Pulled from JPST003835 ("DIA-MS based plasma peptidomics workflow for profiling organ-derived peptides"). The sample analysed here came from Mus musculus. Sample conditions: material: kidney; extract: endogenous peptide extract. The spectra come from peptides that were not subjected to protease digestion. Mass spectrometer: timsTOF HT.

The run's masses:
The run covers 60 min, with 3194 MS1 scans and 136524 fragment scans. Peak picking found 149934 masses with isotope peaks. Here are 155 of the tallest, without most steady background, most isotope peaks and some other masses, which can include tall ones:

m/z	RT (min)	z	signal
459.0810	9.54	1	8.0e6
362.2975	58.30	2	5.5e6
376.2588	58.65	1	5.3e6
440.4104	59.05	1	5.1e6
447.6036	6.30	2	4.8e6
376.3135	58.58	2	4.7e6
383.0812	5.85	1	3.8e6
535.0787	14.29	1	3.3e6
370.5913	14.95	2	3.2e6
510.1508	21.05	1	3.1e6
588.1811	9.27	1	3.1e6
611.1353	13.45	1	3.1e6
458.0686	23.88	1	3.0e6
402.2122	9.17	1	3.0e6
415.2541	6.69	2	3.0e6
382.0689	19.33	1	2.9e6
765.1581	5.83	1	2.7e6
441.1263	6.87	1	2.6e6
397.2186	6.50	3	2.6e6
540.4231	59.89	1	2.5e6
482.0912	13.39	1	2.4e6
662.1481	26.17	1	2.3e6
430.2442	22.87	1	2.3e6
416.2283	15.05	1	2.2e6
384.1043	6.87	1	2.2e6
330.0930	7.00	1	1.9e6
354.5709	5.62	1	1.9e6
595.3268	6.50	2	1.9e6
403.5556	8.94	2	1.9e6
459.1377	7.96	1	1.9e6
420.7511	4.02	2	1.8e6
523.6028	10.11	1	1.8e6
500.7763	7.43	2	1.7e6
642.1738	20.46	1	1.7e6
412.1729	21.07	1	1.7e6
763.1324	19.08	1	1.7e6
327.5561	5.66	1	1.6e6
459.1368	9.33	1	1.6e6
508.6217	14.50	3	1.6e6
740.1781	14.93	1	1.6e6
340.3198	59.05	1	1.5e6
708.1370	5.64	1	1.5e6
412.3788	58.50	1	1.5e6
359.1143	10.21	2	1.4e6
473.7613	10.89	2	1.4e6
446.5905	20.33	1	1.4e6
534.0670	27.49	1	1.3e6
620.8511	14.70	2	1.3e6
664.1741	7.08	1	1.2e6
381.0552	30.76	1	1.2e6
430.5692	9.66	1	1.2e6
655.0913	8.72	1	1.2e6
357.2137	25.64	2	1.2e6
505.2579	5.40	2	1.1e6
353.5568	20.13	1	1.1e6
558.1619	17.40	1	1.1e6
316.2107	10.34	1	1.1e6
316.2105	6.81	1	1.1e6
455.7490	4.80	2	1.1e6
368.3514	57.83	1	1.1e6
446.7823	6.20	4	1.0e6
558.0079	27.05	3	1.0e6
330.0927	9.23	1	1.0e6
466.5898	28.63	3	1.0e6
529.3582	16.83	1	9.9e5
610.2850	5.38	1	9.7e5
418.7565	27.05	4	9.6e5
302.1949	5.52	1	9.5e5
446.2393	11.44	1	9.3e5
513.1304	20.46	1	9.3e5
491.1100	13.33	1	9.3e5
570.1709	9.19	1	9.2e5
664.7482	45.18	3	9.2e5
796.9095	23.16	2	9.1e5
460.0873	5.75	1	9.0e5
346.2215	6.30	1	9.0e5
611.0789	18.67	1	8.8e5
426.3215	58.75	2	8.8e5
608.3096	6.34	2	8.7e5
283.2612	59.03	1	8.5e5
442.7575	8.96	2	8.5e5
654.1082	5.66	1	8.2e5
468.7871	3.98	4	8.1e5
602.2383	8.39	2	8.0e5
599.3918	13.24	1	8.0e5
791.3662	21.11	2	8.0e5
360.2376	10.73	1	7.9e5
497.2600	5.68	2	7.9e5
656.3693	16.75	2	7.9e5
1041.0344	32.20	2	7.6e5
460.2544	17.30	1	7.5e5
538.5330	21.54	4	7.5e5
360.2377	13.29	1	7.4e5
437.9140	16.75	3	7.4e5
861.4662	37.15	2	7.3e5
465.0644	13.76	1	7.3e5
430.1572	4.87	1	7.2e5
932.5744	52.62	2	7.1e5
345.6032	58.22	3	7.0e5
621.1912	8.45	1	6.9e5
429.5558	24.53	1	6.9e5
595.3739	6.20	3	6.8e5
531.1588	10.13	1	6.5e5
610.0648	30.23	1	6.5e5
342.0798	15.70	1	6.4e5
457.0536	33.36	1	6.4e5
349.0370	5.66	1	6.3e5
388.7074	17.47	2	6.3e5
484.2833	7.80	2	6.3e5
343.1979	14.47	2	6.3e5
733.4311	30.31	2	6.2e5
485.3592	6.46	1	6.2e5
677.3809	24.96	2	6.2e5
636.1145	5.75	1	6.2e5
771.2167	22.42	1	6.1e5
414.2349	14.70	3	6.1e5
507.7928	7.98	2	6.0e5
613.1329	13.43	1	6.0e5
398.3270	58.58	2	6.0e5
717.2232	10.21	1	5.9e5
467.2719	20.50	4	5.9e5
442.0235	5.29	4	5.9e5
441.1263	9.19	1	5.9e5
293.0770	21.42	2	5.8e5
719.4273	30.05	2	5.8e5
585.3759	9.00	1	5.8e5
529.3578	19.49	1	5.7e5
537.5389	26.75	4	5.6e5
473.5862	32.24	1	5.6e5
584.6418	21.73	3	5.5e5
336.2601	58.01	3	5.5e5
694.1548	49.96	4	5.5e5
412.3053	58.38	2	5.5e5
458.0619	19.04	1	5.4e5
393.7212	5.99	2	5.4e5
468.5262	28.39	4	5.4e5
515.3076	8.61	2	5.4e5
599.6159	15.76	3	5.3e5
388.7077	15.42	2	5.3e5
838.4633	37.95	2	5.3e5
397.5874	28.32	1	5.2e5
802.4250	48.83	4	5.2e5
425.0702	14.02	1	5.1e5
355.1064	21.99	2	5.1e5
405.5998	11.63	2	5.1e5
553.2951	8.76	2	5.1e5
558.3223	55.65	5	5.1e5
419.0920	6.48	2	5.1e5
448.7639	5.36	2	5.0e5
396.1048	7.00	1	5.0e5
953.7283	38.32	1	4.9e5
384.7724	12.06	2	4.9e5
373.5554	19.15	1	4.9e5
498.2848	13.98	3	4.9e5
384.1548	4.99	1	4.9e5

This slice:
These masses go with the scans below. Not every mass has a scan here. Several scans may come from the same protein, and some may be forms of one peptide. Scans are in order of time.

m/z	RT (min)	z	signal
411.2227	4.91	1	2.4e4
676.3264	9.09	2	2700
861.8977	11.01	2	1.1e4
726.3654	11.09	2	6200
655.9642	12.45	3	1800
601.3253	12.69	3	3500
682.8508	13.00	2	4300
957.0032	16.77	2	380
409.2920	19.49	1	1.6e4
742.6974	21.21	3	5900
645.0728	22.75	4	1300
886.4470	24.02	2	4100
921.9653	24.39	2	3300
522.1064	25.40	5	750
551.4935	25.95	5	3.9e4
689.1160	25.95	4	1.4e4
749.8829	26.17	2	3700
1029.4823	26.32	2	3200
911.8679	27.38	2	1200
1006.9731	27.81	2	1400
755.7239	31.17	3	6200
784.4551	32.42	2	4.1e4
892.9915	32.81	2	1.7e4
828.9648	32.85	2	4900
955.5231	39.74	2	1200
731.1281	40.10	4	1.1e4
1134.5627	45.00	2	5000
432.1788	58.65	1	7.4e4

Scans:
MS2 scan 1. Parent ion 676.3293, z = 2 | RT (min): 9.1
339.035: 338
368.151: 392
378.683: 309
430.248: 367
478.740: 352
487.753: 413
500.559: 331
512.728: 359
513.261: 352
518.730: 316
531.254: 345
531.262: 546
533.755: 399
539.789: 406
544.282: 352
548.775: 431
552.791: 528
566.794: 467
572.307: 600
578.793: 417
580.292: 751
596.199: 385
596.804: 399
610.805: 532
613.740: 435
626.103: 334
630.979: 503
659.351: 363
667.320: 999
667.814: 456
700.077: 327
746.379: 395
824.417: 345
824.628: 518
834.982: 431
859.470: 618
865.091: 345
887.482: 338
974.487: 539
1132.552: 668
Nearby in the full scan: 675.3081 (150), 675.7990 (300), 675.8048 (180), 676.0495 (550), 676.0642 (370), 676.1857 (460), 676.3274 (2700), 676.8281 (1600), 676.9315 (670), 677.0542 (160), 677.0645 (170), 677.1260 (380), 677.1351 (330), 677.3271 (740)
Matched peaks: [(478.740, "b10-H2O 2+"), (487.753, "b10 2+"), (531.262, "b11 2+"), (566.794, "b12 2+"), (572.307, "b6"), (580.292, "y12-H2O 2+"), (659.351, "b7"), (667.320, "parent-H2O 2+"), (667.814, "parent-NH3 2+"), (746.379, "b8"), (859.470, "b9"), (974.487, "b10"), (1132.552, "b12")]
Likeliest peptide: SSIGRASSIDSASN
Conf.: confident

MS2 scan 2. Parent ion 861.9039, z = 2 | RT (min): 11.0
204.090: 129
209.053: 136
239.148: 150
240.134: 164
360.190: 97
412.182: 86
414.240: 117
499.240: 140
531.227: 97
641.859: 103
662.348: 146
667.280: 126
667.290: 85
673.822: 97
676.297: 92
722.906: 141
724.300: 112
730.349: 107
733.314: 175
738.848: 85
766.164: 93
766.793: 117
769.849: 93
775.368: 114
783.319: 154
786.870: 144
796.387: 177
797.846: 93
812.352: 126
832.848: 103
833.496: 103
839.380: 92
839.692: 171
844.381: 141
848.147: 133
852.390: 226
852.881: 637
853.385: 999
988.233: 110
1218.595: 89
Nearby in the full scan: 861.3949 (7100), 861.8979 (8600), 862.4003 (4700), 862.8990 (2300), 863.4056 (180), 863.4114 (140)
Matched peaks: [(360.190, "y3"), (531.227, "b9 2+"), (662.348, "y6"), (730.349, "b13-NH3 2+"), (738.848, "b13 2+"), (775.368, "y14 2+"), (786.870, "b14-H2O 2+"), (852.881, "parent-H2O 2+"), (853.385, "parent-NH3 2+")]
Likeliest peptide: [+42.0106]-MENNKTSVDSKSINN
Conf.: fairly confident

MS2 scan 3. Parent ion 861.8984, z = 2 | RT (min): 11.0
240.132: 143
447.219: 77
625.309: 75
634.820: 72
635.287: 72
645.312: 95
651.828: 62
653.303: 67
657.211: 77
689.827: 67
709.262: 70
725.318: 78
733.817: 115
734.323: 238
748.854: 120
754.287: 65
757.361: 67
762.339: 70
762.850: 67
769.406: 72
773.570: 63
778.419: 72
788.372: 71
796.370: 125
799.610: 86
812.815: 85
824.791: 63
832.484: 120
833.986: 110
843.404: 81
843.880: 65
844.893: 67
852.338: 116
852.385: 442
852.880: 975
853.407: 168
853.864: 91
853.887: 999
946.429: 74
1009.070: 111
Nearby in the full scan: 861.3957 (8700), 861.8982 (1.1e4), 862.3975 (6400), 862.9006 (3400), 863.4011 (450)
Matched peaks: [(447.219, "y4"), (645.312, "y6-NH3"), (852.880, "parent-H2O 2+"), (946.429, "b8")]
Likeliest peptide: [+42.0106]-MENNKTSVDSKSINN
Conf.: tentative

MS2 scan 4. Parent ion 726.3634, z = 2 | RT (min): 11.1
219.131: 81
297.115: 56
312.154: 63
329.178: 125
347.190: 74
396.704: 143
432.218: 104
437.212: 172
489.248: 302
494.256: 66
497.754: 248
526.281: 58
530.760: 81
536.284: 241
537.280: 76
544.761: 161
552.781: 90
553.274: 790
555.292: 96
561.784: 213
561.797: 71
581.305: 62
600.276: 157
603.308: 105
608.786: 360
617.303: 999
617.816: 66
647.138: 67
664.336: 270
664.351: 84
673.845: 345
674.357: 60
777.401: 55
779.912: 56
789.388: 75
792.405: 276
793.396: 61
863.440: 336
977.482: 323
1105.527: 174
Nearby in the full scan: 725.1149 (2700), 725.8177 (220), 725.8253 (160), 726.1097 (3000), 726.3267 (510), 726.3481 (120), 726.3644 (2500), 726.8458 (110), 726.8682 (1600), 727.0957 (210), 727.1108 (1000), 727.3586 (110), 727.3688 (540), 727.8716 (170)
Matched peaks: [(219.131, "y2"), (329.178, "y3-H2O"), (347.190, "y3"), (396.704, "b7 2+"), (432.218, "b8 2+"), (437.212, "b4"), (489.248, "b9 2+"), (536.284, "b5"), (544.761, "b10-NH3 2+"), (553.274, "b10 2+"), (608.786, "b11-NH3 2+"), (617.303, "b11 2+"), (617.816, "y11-NH3 2+"), (664.336, "b6"), (673.845, "b12 2+"), (792.405, "b7"), (863.440, "b8"), (977.482, "b9"), (1105.527, "b10")]
Likeliest peptide: AEVHVQQANQQLS
Conf.: confident

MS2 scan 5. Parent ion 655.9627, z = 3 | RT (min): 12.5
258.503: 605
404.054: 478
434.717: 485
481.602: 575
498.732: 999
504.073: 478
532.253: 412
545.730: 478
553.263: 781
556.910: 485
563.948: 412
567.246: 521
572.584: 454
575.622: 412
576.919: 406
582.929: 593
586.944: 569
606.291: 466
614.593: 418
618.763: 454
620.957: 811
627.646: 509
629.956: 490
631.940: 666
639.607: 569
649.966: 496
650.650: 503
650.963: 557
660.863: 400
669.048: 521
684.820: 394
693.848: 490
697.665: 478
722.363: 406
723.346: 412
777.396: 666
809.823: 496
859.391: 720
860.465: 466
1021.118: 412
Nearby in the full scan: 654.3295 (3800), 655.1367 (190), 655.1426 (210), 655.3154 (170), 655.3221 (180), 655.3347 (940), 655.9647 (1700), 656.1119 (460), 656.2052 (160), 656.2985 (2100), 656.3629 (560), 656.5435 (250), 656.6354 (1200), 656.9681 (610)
Matched peaks: [(498.732, "y7 2+"), (545.730, "b8-NH3 2+"), (618.763, "b9 2+"), (649.966, "parent-H2O 3+"), (859.391, "y6")]
Likeliest peptide: NDFNRWHHEYQTRY
Conf.: tentative

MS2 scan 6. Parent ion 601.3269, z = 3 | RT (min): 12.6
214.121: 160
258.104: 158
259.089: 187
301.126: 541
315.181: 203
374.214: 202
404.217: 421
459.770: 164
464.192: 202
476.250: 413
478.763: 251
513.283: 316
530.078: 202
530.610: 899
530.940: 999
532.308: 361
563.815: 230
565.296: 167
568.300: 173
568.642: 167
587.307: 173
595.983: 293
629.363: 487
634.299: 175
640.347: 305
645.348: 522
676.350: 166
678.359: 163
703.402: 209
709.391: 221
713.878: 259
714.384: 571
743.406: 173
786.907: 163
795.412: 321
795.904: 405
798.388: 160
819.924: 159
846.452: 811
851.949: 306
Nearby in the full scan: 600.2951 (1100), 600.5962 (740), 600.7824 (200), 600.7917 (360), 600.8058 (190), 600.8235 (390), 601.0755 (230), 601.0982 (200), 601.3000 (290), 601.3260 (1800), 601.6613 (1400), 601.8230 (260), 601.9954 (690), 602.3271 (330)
Matched peaks: [(214.121, "int. VN"), (259.089, "y2-NH3"), (404.217, "y3"), (464.192, "int. YHY"), (476.250, "y12 3+"), (478.763, "y8 2+"), (513.283, "b4"), (530.610, "y13 3+"), (530.940, "y13 3+ iso1"), (532.308, "y4"), (563.815, "y10 2+"), (568.300, "y14 3+"), (587.307, "b10 2+"), (629.363, "y5"), (645.348, "y11 2+"), (676.350, "b5"), (713.878, "y12 2+"), (743.406, "y6"), (795.412, "y13 2+"), (846.452, "b7"), (851.949, "y14 2+")]
Likeliest peptide: VLYHYVAVNNPKKQE
Conf.: confident

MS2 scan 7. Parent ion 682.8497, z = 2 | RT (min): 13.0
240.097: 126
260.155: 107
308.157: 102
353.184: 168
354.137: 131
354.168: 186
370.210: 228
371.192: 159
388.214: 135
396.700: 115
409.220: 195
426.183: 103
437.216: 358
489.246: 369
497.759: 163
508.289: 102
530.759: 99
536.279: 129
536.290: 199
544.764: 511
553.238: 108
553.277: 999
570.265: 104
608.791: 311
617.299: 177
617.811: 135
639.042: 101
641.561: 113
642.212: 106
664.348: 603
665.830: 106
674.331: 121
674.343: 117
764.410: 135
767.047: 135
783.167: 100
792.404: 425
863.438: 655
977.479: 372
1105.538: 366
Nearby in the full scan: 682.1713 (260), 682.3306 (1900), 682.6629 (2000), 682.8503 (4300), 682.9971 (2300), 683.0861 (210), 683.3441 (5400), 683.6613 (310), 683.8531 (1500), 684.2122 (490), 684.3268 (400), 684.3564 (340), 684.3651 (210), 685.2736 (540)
Relative to scan 4, this peptide measures about 87.03 Da lighter. Shared peaks include that scan's b7, b7 2+, b8, b9, b9 2+, b10, b10 2+ and b11 2+. Shifted by that mass: scan 4's y3 to 260.155 (y2 here).
Matched peaks: [(260.155, "y2"), (370.210, "y3-H2O"), (371.192, "y3-NH3"), (388.214, "y3"), (396.700, "b7 2+"), (409.220, "a4"), (437.216, "b4"), (489.246, "b9 2+"), (508.289, "a5"), (536.279, "b5"), (544.764, "b10-NH3 2+"), (553.277, "b10 2+"), (608.791, "b11-NH3 2+"), (617.299, "b11 2+"), (664.348, "b6"), (674.331, "parent-NH3 2+"), (764.410, "a7"), (792.404, "b7"), (863.438, "b8"), (977.479, "b9"), (1105.538, "b10")]
Likeliest peptide: AEVHVQQANQQL
Conf.: confident

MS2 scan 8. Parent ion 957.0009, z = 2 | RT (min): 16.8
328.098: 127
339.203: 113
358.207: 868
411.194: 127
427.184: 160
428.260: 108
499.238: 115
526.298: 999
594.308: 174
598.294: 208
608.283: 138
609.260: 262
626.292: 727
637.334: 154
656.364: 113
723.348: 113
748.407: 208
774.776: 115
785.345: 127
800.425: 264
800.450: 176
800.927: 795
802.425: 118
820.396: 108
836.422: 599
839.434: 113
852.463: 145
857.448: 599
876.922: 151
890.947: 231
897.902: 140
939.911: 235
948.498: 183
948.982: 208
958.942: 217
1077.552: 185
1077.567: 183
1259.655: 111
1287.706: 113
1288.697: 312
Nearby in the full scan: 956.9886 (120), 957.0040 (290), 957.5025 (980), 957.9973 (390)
Matched peaks: [(339.203, "int. LPQ"), (358.207, "y3"), (411.194, "b4"), (526.298, "y5"), (598.294, "a7"), (608.283, "b7-H2O"), (609.260, "b7-NH3"), (626.292, "b7"), (637.334, "y6-NH3"), (723.348, "b8"), (800.425, "y16 2+"), (836.422, "b9"), (852.463, "y8"), (857.448, "y17 2+"), (948.498, "parent-NH3 2+"), (1077.567, "y10"), (1259.655, "b13"), (1287.706, "y12")]
Likeliest peptide: AQNPSGAPLPQPTQPAPKN
Conf.: confident

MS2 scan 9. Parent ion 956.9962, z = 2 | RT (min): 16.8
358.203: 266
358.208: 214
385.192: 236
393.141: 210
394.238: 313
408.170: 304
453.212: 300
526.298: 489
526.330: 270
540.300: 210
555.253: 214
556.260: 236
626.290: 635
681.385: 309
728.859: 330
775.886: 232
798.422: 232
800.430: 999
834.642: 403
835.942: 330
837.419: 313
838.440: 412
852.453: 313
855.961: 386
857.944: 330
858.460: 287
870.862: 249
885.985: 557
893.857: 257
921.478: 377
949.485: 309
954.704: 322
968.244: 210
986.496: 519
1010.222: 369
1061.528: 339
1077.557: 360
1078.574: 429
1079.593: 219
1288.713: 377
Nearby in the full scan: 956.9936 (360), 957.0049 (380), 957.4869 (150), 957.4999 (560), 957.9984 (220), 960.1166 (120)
Same precursor as scan 8 and at about the same time. Shared peaks include scan 8's b7, y3, y5, y8, y10 and y16 2+.
Matched peaks: [(358.208, "y3"), (526.298, "y5"), (555.253, "b6"), (626.290, "b7"), (800.430, "y16 2+"), (852.453, "y8"), (921.478, "y18 2+"), (1061.528, "b11"), (1077.557, "y10")]
Likeliest peptide: AQNPSGAPLPQPTQPAPKN
Conf.: fairly confident

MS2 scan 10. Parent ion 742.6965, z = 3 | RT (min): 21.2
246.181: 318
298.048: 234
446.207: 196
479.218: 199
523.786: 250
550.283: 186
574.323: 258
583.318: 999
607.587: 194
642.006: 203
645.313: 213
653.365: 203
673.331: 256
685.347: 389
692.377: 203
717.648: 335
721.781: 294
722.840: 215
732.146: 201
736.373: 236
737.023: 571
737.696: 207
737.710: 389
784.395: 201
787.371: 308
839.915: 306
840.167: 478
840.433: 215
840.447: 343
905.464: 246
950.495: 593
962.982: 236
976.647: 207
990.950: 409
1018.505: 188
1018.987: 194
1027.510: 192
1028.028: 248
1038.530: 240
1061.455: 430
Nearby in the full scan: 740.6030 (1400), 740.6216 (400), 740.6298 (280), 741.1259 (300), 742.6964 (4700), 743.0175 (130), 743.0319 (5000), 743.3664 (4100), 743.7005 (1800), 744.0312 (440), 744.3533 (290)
Matched peaks: [(246.181, "y2"), (583.318, "y10 2+"), (737.023, "parent-NH3 3+"), (784.395, "y14 2+"), (787.371, "b14-NH3 2+"), (905.464, "y16 2+"), (950.495, "y8"), (990.950, "b17 2+"), (1018.505, "y18-NH3 2+"), (1061.455, "b9")]
Likeliest peptide: [+42.0106]-MENNKTSVDSKSINNFEVK
Conf.: fairly confident

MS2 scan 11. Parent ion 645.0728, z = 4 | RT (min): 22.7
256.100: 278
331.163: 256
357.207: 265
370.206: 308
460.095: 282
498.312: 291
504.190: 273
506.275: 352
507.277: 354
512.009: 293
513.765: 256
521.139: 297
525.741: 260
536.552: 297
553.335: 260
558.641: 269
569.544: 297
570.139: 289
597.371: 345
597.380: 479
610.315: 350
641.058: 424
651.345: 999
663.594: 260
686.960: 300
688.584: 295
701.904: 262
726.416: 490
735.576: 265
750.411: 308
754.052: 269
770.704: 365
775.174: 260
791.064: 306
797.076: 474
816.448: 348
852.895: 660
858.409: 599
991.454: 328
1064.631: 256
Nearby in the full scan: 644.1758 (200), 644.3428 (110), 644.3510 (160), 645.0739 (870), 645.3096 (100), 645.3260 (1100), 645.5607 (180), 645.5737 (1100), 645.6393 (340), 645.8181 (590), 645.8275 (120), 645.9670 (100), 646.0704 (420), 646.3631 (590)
Matched peaks: [(331.163, "int. DSK"), (370.206, "y3"), (506.275, "y13 3+"), (569.544, "y20 4+"), (597.371, "y5"), (651.345, "y11 2+"), (726.416, "y6"), (852.895, "b15 2+")]
Likeliest peptide: [+42.0106]-MENNKTSVDSKSINNFEVKTIH
Conf.: fairly confident

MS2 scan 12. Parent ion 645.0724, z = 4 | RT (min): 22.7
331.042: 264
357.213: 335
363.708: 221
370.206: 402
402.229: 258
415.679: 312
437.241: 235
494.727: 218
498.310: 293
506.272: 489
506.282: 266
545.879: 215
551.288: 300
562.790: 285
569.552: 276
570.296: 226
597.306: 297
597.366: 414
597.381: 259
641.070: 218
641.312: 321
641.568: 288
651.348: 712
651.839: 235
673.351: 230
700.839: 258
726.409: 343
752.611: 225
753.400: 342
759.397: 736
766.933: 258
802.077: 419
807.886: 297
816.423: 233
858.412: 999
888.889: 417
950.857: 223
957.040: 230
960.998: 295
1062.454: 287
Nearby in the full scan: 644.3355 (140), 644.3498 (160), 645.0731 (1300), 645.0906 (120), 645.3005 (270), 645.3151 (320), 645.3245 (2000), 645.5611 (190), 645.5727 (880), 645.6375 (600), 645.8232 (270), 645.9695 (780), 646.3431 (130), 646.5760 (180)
The same precursor as scan 11 and at about the same time. Shared peaks include that scan's y3, y5, y6, y11 2+ and y13 3+.
Matched peaks: [(357.213, "int. EVK"), (363.708, "y6 2+"), (370.206, "y3"), (437.241, "y7 2+"), (498.310, "y4"), (506.272, "y13 3+"), (551.288, "y9 2+"), (597.366, "y5"), (651.348, "y11 2+"), (726.409, "y6"), (802.077, "y21 3+"), (816.423, "y14 2+")]
Likeliest peptide: [+42.0106]-MENNKTSVDSKSINNFEVKTIH
Conf.: fairly confident

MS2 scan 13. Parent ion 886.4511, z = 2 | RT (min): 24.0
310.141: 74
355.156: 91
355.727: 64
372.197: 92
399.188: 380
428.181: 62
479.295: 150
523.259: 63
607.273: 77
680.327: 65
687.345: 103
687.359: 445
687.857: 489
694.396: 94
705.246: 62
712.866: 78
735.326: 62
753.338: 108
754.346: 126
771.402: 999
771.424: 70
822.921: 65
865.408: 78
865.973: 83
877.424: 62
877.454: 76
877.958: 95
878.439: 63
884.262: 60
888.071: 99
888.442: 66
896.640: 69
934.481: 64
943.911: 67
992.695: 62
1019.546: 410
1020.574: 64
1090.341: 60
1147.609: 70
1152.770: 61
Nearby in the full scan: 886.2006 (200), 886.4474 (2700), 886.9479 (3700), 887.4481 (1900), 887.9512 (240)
Matched peaks: [(310.141, "b3-H2O"), (399.188, "b4"), (479.295, "y4"), (607.273, "b6-H2O"), (680.327, "int. PEQPVE"), (687.359, "y12 2+"), (687.857, "y12 2+ iso1"), (694.396, "y6"), (735.326, "b7-H2O"), (753.338, "b7"), (771.402, "y14 2+"), (877.454, "parent-H2O 2+"), (877.958, "parent-H2O 2+ iso1"), (1019.546, "y9"), (1147.609, "y10")]
Likeliest peptide: ETPAPEQPVESQPLLH
Conf.: fairly confident

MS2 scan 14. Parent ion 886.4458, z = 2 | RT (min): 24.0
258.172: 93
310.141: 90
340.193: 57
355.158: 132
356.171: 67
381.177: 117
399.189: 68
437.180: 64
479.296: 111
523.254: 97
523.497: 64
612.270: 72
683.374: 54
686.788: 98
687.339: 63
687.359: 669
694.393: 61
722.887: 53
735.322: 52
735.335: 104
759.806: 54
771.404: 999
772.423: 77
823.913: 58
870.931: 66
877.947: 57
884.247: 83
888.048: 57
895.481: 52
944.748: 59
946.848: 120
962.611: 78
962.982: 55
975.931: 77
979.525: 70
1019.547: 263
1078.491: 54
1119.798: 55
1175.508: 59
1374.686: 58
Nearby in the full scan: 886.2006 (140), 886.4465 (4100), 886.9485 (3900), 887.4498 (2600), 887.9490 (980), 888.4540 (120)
Same precursor as scan 13 and at about the same time. Recurring here: that scan's b4, y4, y6, y9, y12 2+ and y14 2+.
Matched peaks: [(310.141, "b3-H2O"), (381.177, "b4-H2O"), (399.189, "b4"), (479.296, "y4"), (523.254, "int. PAPEQ"), (687.359, "y12 2+"), (694.393, "y6"), (722.887, "y13 2+"), (735.335, "b7-H2O"), (771.404, "y14 2+"), (877.947, "parent-NH3 2+"), (1019.547, "y9"), (1078.491, "b10")]
Likeliest peptide: ETPAPEQPVESQPLLH
Conf.: fairly confident

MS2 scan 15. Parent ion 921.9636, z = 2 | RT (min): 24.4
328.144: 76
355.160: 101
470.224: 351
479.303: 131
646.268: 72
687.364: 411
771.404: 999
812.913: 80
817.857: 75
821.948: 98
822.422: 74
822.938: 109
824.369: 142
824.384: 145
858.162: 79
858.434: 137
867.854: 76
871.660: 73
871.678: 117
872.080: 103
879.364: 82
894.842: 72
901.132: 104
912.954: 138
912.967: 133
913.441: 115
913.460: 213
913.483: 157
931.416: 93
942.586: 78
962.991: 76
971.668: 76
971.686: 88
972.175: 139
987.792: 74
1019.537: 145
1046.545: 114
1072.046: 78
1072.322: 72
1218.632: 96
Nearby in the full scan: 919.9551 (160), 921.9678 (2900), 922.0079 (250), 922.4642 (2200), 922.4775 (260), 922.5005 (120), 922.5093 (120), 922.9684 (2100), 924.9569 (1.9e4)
Against scan 13, this peptide measures about 71.03 Da heavier. The peaks in common include scan 13's y4, y9, y12 2+ and y14 2+. Moved by the same mass: scan 13's b4 to 470.224 (b5 here).
Matched peaks: [(355.160, "int. PEQ"), (470.224, "b5"), (479.303, "y4"), (687.364, "y12 2+"), (771.404, "y14 2+"), (812.913, "y15-H2O 2+"), (824.384, "b8"), (912.954, "parent-H2O 2+"), (913.460, "parent-NH3 2+"), (1019.537, "y9")]
Likeliest peptide: AETPAPEQPVESQPLLH
Conf.: fairly confident

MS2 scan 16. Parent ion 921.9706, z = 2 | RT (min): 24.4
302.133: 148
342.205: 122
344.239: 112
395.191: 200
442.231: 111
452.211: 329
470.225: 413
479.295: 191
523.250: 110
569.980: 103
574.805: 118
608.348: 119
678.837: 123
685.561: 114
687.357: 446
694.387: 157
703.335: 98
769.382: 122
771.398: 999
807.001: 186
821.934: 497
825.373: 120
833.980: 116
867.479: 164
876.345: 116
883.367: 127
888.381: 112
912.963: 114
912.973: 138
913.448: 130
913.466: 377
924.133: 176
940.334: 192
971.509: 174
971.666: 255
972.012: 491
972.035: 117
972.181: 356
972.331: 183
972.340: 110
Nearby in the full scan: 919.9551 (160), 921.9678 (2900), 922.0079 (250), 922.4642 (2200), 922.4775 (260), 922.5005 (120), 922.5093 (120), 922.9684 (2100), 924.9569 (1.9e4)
Same precursor as scan 15 and at about the same time. Recurring here: scan 15's b5, y4, y12 2+ and y14 2+.
Matched peaks: [(302.133, "b3"), (395.191, "int. PAPE"), (442.231, "a5"), (452.211, "b5-H2O"), (470.225, "b5"), (479.295, "y4"), (523.250, "int. PAPEQ"), (678.837, "y12-NH3 2+"), (687.357, "y12 2+"), (694.387, "y6"), (771.398, "y14 2+"), (821.934, "y15 2+"), (912.963, "parent-H2O 2+"), (913.448, "parent-NH3 2+")]
Likeliest peptide: AETPAPEQPVESQPLLH
Conf.: fairly confident

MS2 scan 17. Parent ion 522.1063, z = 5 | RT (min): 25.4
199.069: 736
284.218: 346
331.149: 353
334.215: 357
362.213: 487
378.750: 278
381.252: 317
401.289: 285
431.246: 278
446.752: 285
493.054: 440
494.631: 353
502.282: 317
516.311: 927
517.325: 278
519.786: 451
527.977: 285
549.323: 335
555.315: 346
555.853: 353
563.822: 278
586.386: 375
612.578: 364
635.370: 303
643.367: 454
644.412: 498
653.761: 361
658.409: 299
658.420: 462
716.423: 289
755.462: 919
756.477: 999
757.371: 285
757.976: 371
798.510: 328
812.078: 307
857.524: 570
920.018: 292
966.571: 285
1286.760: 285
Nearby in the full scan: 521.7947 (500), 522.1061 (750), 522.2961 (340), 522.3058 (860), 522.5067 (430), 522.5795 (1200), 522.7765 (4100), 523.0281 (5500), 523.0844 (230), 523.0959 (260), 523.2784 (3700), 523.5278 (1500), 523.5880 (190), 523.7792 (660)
Matched peaks: [(362.213, "b6-H2O 2+"), (401.289, "y3"), (494.631, "y13 3+"), (516.311, "y4"), (644.412, "y5"), (857.524, "y7")]
Likeliest peptide: ELDRKVTPSVPVSKNVNVKDILR
Conf.: tentative

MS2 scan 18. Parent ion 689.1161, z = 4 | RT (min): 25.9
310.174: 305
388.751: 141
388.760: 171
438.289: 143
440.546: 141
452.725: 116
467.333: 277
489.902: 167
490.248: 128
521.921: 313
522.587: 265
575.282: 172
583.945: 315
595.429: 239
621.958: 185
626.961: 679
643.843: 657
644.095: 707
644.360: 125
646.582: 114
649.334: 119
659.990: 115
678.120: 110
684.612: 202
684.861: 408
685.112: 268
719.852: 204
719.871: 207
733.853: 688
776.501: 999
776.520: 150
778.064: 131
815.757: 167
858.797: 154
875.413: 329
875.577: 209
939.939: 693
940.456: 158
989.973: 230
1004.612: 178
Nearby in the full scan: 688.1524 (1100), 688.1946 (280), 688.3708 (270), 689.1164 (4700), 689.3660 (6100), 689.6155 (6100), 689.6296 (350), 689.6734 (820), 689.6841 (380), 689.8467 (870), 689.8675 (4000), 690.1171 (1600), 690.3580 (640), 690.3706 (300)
Matched peaks: [(310.174, "y2"), (388.751, "y6 2+"), (438.289, "y7 2+"), (440.546, "b12 3+"), (452.725, "b8 2+"), (467.333, "int. PKKL"), (521.921, "b14 3+"), (583.945, "b15 3+"), (595.429, "int. PKKLK"), (626.961, "b16 3+"), (659.990, "b17 3+"), (684.612, "parent-H2O 4+"), (684.861, "parent-NH3 4+"), (685.112, "parent-NH3 4+ iso1"), (733.853, "b13 2+"), (776.501, "y6"), (875.413, "b15 2+"), (875.577, "y7"), (939.939, "b16 2+"), (1004.612, "y8")]
Likeliest peptide: RTAAYGHFGRDSFPWEVPKKLKY
Conf.: fairly confident

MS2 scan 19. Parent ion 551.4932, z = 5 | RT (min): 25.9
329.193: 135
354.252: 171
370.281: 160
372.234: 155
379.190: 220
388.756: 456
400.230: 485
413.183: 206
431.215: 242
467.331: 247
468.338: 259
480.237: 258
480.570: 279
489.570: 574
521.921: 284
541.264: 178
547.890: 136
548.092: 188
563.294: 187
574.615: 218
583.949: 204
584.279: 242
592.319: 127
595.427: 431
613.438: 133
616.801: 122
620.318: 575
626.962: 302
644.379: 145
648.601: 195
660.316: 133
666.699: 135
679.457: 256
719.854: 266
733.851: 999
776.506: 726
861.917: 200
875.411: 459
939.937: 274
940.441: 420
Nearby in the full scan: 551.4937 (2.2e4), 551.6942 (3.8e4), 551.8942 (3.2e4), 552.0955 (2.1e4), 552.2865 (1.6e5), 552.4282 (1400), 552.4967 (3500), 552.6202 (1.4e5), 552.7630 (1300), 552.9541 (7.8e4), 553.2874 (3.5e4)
Same neutral mass as scan 18, in a different charge state and at about the same time. Shared peaks include that scan's b13 2+, b14 3+, b15 2+, b15 3+, b16 2+, b16 3+, y6 and y6 2+.
Matched peaks: [(329.193, "b3"), (354.252, "int. PKK"), (370.281, "int. KKL"), (372.234, "a4"), (379.190, "b7 2+"), (388.756, "y6 2+"), (400.230, "b4"), (413.183, "int. PWE"), (467.331, "int. PKKL"), (489.570, "b13 3+"), (521.921, "b14 3+"), (547.890, "parent-H2O 5+"), (548.092, "parent-NH3 5+"), (563.294, "b5"), (583.949, "b15 3+"), (584.279, "b15 3+ iso1"), (592.319, "a6"), (595.427, "int. PKKLK"), (616.801, "b11 2+"), (620.318, "b6"), (626.962, "b16 3+"), (644.379, "y10 2+"), (660.316, "b12 2+"), (679.457, "y5"), (733.851, "b13 2+"), (776.506, "y6"), (875.411, "b15 2+"), (939.937, "b16 2+"), (940.441, "b16 2+ iso1")]
Likeliest peptide: RTAAYGHFGRDSFPWEVPKKLKY
Conf.: confident

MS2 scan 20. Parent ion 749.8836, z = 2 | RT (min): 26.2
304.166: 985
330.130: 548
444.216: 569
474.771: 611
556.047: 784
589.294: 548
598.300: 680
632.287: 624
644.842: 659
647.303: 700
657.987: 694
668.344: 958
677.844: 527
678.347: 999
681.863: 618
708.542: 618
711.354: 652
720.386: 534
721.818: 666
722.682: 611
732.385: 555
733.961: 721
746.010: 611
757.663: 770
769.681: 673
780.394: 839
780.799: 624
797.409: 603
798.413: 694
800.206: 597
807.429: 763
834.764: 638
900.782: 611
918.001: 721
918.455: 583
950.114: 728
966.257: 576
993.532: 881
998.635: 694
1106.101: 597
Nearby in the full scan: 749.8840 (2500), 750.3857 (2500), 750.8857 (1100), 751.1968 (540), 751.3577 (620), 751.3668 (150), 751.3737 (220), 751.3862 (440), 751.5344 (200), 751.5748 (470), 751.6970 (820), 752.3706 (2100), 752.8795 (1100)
Matched peaks: [(304.166, "y2"), (444.216, "b5"), (589.294, "b12-H2O 2+"), (598.300, "b12 2+"), (780.394, "b8-NH3"), (797.409, "b8"), (993.532, "b10")]
Likeliest peptide: AVGDTKPQPVDSWV
Conf.: fairly confident

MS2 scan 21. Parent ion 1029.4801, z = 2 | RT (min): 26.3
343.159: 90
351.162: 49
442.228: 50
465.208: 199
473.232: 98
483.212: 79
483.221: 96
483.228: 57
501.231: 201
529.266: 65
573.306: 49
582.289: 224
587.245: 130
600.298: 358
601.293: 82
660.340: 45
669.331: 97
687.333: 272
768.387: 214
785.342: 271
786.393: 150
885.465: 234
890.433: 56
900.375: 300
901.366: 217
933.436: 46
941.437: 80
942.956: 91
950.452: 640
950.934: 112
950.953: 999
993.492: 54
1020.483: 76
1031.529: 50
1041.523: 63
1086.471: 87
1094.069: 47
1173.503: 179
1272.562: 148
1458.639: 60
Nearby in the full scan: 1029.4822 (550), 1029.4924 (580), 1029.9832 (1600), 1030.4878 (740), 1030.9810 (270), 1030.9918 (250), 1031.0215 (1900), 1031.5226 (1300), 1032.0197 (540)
Matched peaks: [(343.159, "b4"), (442.228, "int. PSSAV"), (473.232, "a6"), (483.221, "b6-H2O"), (501.231, "b6"), (582.289, "b7-H2O"), (587.245, "y6"), (600.298, "b7"), (669.331, "b8-H2O"), (687.333, "b8"), (768.387, "b9-H2O"), (785.342, "y8"), (786.393, "b9"), (885.465, "b10"), (900.375, "y9"), (941.437, "b20 2+"), (950.452, "y20 2+"), (950.953, "y20 2+ iso1"), (1020.483, "parent-H2O 2+"), (1041.523, "b12-H2O"), (1086.471, "y11"), (1173.503, "y12"), (1272.562, "y13")]
Likeliest peptide: SAPSSAVSVVSSVDPTHASDTG
Conf.: confident

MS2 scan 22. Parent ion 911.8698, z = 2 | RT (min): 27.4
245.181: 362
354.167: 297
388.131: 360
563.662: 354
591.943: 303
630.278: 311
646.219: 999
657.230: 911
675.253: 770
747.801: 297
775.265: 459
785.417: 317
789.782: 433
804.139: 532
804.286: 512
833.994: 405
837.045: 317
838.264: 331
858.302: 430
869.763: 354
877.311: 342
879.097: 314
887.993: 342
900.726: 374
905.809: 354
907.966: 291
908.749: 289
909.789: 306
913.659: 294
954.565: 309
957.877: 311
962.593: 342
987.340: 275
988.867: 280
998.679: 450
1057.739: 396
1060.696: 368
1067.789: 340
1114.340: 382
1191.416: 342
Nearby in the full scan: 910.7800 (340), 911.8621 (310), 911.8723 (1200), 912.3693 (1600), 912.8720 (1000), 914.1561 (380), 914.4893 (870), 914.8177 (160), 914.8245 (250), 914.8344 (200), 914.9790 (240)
Matched peaks: [(245.181, "y2"), (657.230, "b6-H2O"), (675.253, "b6"), (804.286, "b7"), (1191.416, "b10")]
Likeliest peptide: ASEEEEEEEEEEELL
Conf.: fairly confident

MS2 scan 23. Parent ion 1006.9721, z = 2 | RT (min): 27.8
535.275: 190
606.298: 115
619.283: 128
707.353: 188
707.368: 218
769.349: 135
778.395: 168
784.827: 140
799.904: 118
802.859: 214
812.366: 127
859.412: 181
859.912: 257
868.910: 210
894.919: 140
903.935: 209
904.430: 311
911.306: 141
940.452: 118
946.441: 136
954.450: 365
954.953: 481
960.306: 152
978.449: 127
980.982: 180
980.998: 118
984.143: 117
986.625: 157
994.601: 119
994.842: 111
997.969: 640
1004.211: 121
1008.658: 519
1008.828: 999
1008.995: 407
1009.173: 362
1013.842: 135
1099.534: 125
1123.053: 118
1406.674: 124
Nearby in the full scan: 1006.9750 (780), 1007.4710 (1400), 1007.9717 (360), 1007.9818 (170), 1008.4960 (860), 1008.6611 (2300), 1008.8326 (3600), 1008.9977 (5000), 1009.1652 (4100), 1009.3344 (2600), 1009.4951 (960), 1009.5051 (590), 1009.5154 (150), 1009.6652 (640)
Matched peaks: [(535.275, "y6"), (606.298, "y7"), (707.353, "y8"), (778.395, "y9"), (802.859, "b16-H2O 2+"), (859.412, "b17-H2O 2+"), (859.912, "b17-NH3 2+"), (894.919, "b18-H2O 2+"), (903.935, "b18 2+"), (904.430, "b18 2+ iso1"), (954.450, "b19 2+"), (954.953, "b19 2+ iso1"), (997.969, "parent-H2O 2+")]
Likeliest peptide: TDSEDSRFPTVATAGSLATS
Conf.: fairly confident

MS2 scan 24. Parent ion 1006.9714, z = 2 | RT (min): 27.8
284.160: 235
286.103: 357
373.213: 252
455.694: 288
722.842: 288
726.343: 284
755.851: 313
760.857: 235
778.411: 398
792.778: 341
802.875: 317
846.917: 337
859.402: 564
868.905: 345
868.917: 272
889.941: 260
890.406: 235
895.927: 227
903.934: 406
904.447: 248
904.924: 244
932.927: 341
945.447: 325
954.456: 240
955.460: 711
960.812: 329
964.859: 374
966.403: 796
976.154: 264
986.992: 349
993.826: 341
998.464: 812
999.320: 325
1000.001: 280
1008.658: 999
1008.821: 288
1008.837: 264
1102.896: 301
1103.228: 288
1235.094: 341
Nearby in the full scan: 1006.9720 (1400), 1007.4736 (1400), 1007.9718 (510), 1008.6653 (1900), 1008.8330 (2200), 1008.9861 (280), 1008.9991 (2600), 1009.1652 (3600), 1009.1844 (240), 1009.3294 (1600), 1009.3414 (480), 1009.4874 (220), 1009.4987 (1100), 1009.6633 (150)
Matched peaks: [(286.103, "b3-H2O"), (373.213, "y4-H2O"), (802.875, "b16-H2O 2+"), (846.917, "y17-NH3 2+"), (859.402, "b17-H2O 2+"), (889.941, "y18-H2O 2+"), (890.406, "y18-NH3 2+"), (903.934, "b18 2+"), (945.447, "b19-H2O 2+"), (954.456, "b19 2+"), (998.464, "parent-NH3 2+")]
Likeliest peptide: TDSEDSRFPTVATAGSLATS
Conf.: tentative

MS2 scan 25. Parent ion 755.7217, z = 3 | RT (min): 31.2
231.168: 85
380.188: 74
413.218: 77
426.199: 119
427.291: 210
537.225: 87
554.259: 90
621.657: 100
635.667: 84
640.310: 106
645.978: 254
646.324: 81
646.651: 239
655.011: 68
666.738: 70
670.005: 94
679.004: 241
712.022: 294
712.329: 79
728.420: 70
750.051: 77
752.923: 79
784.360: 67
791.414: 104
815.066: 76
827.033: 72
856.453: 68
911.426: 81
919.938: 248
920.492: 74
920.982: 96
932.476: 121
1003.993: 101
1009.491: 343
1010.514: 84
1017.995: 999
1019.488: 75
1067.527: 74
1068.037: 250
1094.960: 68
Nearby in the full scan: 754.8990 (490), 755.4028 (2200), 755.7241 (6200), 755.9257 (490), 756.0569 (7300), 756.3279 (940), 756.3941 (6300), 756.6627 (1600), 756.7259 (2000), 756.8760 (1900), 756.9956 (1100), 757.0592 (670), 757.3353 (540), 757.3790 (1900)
Matched peaks: [(231.168, "y2"), (426.199, "b5"), (427.291, "y4"), (537.225, "b6-NH3"), (554.259, "b6"), (712.329, "b8"), (750.051, "parent-NH3 3+"), (856.453, "y16 2+"), (911.426, "b18-NH3 2+"), (919.938, "b18 2+"), (920.492, "y17 2+"), (1009.491, "b20-NH3 2+"), (1017.995, "b20 2+"), (1067.527, "b21 2+")]
Likeliest peptide: GDGPVQGTIHFEQKASGEPVVL
Conf.: fairly confident

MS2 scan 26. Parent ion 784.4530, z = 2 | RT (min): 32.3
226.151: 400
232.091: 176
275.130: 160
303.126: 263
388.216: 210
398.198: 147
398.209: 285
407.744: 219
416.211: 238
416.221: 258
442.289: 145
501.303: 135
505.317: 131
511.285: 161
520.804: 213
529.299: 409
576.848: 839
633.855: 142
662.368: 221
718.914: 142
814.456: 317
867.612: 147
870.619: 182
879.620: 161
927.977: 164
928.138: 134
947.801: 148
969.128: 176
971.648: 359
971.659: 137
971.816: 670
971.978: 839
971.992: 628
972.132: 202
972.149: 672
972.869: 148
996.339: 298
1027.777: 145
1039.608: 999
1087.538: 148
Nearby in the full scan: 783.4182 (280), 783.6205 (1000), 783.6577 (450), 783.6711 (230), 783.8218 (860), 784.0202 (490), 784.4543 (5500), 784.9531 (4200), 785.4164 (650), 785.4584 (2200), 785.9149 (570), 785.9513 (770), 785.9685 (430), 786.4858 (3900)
Matched peaks: no ion series assigned
Likeliest peptide: unknown

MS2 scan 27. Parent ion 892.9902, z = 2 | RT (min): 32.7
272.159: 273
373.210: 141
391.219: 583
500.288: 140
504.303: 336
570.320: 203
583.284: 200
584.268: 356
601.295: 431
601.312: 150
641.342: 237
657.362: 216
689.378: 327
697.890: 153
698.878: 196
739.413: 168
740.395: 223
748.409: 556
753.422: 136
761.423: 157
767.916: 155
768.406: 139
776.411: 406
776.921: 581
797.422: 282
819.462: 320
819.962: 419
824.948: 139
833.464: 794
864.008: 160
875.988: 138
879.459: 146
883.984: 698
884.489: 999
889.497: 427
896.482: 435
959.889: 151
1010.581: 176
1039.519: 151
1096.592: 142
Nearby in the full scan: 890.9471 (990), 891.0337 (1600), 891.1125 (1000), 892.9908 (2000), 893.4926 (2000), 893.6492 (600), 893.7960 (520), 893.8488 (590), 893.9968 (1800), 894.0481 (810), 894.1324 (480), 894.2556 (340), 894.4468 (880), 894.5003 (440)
Matched peaks: [(272.159, "y3-H2O"), (373.210, "y4-H2O"), (391.219, "y4"), (504.303, "y5"), (583.284, "b6-H2O"), (584.268, "b6-NH3"), (601.295, "b6"), (641.342, "b13 2+"), (689.378, "y7"), (697.890, "b14 2+"), (739.413, "b15-H2O 2+"), (748.409, "b15 2+"), (767.916, "b16-H2O 2+"), (768.406, "b16-NH3 2+"), (776.411, "y8"), (776.921, "b16 2+"), (797.422, "b8"), (819.962, "y17-H2O 2+"), (824.948, "b17-NH3 2+"), (833.464, "b17 2+"), (879.459, "b9-NH3"), (883.984, "parent-H2O 2+"), (884.489, "parent-NH3 2+"), (889.497, "y9"), (896.482, "b9"), (1096.592, "b11")]
Likeliest peptide: QKASGEPVVLSGQITGLT
Conf.: confident

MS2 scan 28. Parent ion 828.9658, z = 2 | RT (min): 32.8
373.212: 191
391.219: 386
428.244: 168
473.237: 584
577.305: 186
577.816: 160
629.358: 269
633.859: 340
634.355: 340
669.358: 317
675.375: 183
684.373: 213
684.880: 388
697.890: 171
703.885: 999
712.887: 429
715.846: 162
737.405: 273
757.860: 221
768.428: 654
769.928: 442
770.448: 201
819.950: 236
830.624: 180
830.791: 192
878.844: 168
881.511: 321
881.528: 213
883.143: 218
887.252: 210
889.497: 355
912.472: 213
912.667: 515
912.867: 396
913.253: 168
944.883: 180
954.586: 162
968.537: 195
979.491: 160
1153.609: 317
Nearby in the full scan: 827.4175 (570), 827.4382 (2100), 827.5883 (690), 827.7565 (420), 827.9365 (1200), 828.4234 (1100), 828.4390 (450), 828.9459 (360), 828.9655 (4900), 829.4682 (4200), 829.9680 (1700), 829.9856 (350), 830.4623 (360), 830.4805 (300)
Against scan 27, the neutral mass is about 128.05 Da lighter. Recurring here: that scan's y4 and y9. Moved by the same mass, divided by the ion's charge: scan 27's b6 to 473.237 (b5 here), b8 to 669.358 (b7 here), b9 to 768.428 (b8 here), b11 to 968.537 (b10 here), b13 2+ to 577.305 (b12 2+ here).
Matched peaks: [(373.212, "y4-H2O"), (391.219, "y4"), (473.237, "b5"), (577.305, "b12 2+"), (633.859, "b13 2+"), (634.355, "b13 2+ iso1"), (669.358, "b7"), (675.375, "b14-H2O 2+"), (684.373, "b14 2+"), (703.885, "b15-H2O 2+"), (712.887, "b15 2+"), (768.428, "b8"), (819.950, "parent-H2O 2+"), (881.511, "b9"), (889.497, "y9"), (968.537, "b10"), (1153.609, "b12")]
Likeliest peptide: KASGEPVVLSGQITGLT
Conf.: confident

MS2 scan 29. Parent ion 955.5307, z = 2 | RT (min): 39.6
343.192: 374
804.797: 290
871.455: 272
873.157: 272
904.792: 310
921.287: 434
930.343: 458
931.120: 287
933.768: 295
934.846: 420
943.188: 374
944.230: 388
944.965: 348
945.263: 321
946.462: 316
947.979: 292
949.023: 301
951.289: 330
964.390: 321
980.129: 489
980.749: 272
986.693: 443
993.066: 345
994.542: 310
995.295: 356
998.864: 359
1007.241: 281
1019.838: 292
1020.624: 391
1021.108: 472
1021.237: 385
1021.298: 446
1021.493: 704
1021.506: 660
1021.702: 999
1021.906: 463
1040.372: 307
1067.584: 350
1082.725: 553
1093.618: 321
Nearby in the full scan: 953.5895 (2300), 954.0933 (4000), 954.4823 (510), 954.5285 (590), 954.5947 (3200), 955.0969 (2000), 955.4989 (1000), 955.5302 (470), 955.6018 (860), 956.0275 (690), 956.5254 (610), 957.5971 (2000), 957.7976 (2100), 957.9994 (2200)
Matched peaks: no ion series assigned
Likeliest peptide: none found

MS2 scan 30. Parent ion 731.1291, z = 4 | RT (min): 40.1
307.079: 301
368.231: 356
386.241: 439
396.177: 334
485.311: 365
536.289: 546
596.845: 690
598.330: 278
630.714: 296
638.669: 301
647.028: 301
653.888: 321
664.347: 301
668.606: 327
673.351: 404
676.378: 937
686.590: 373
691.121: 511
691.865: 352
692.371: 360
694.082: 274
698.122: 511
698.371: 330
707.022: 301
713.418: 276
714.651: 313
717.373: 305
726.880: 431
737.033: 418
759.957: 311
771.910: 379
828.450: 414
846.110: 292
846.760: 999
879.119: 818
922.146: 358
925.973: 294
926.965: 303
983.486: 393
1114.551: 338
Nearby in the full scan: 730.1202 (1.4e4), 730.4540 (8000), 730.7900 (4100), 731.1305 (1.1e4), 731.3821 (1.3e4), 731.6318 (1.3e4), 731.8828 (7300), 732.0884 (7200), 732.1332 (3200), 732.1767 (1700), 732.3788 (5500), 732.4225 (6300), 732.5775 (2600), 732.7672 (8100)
Matched peaks: no ion series assigned
Likeliest peptide: none found

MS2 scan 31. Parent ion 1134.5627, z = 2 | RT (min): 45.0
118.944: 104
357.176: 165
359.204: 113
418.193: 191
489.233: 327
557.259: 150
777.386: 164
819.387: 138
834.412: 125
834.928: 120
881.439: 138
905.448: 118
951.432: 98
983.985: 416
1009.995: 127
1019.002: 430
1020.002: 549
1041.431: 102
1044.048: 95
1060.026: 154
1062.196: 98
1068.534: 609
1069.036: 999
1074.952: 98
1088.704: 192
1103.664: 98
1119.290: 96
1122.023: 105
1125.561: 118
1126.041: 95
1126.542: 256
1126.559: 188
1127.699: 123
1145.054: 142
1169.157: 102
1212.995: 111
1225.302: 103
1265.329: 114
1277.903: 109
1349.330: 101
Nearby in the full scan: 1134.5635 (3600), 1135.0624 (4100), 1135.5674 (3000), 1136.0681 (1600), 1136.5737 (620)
Matched peaks: [(357.176, "int. ADAV"), (359.204, "b3"), (418.193, "y4"), (489.233, "y5"), (777.386, "b7"), (819.387, "y8-NH3"), (834.412, "b8"), (881.439, "b17-H2O 2+"), (905.448, "b9"), (951.432, "y9"), (1009.995, "b20-H2O 2+"), (1019.002, "b20 2+"), (1060.026, "b21-NH3 2+"), (1068.534, "b21 2+"), (1069.036, "b21 2+ iso1"), (1125.561, "parent-H2O 2+"), (1126.041, "parent-NH3 2+")]
Likeliest peptide: TTRAPSYGAGELLDFSLADAVN
Conf.: fairly confident

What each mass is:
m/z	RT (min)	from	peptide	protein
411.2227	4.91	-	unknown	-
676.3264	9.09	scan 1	SSIGRASSIDSASN	Lrba
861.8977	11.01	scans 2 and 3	[+42.0106]-MENNKTSVDSKSINN	Casp3
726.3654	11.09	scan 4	AEVHVQQANQQLS	Stx7
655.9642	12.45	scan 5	NDFNRWHHEYQTRY (uncertain)	Lrba, if the peptide is right
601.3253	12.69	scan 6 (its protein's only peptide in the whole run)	VLYHYVAVNNPKKQE	Ost4 (rests on one peptide)
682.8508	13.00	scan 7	AEVHVQQANQQL	Stx7
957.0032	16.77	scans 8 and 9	AQNPSGAPLPQPTQPAPKN	Ube2j1
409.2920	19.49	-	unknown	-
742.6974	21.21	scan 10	[+42.0106]-MENNKTSVDSKSINNFEVK	Casp3
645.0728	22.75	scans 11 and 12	[+42.0106]-MENNKTSVDSKSINNFEVKTIH	Casp3
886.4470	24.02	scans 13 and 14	ETPAPEQPVESQPLLH	Palm3
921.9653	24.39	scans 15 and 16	AETPAPEQPVESQPLLH	Palm3
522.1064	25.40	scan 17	ELDRKVTPSVPVSKNVNVKDILR (uncertain)	Lrba, if the peptide is right
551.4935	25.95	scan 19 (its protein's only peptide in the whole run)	RTAAYGHFGRDSFPWEVPKKLKY	Mat2a (rests on one peptide)
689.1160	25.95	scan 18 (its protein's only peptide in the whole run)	RTAAYGHFGRDSFPWEVPKKLKY	Mat2a (rests on one peptide)
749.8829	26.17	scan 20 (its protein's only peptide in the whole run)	AVGDTKPQPVDSWV	Arvcf (rests on one peptide)
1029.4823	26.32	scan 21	SAPSSAVSVVSSVDPTHASDTG	Lrba
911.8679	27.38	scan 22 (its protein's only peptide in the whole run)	ASEEEEEEEEEEELL	Mterf4 (rests on one peptide)
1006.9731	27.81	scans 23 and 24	TDSEDSRFPTVATAGSLATS	Lrba
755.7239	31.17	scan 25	GDGPVQGTIHFEQKASGEPVVL	Sod1
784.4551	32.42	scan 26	unknown	-
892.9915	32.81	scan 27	QKASGEPVVLSGQITGLT	Sod1
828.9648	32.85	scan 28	KASGEPVVLSGQITGLT	Sod1
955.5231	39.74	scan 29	unknown	-
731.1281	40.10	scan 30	unknown	-
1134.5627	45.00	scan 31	TTRAPSYGAGELLDFSLADAVN	Des
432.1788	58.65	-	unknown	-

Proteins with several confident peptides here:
- Scans 1, 21 and 23: 3 peptides of Lipopolysaccharide-responsive and beige-like anchor protein (Lrba, Q9ESE1). These scans cover residues 993-1006, 1167-1186 and 1746-1767 of its 2856 residues. Scans 5, 17 and 24 may belong here too.
- Scans 2, 10, 11 and 12: 3 peptides of Caspase-3 (Casp3, P70677). These scans cover residues 1-22 of its 277 residues. Scan 3 may belong here too.
- Scans 4 and 7: 2 peptides of Syntaxin-7 (Stx7, O70439). These scans cover residues 213-225 of its 261 residues.
- Scans 13, 14, 15 and 16: 2 peptides of Paralemmin-3 (Palm3, A2TJV2). These scans cover residues 674-690 of its 734 residues.
- Scans 25, 27 and 28: 3 peptides of Superoxide dismutase [Cu-Zn] (Sod1, P08228). These scans cover residues 11-40 of its 154 residues.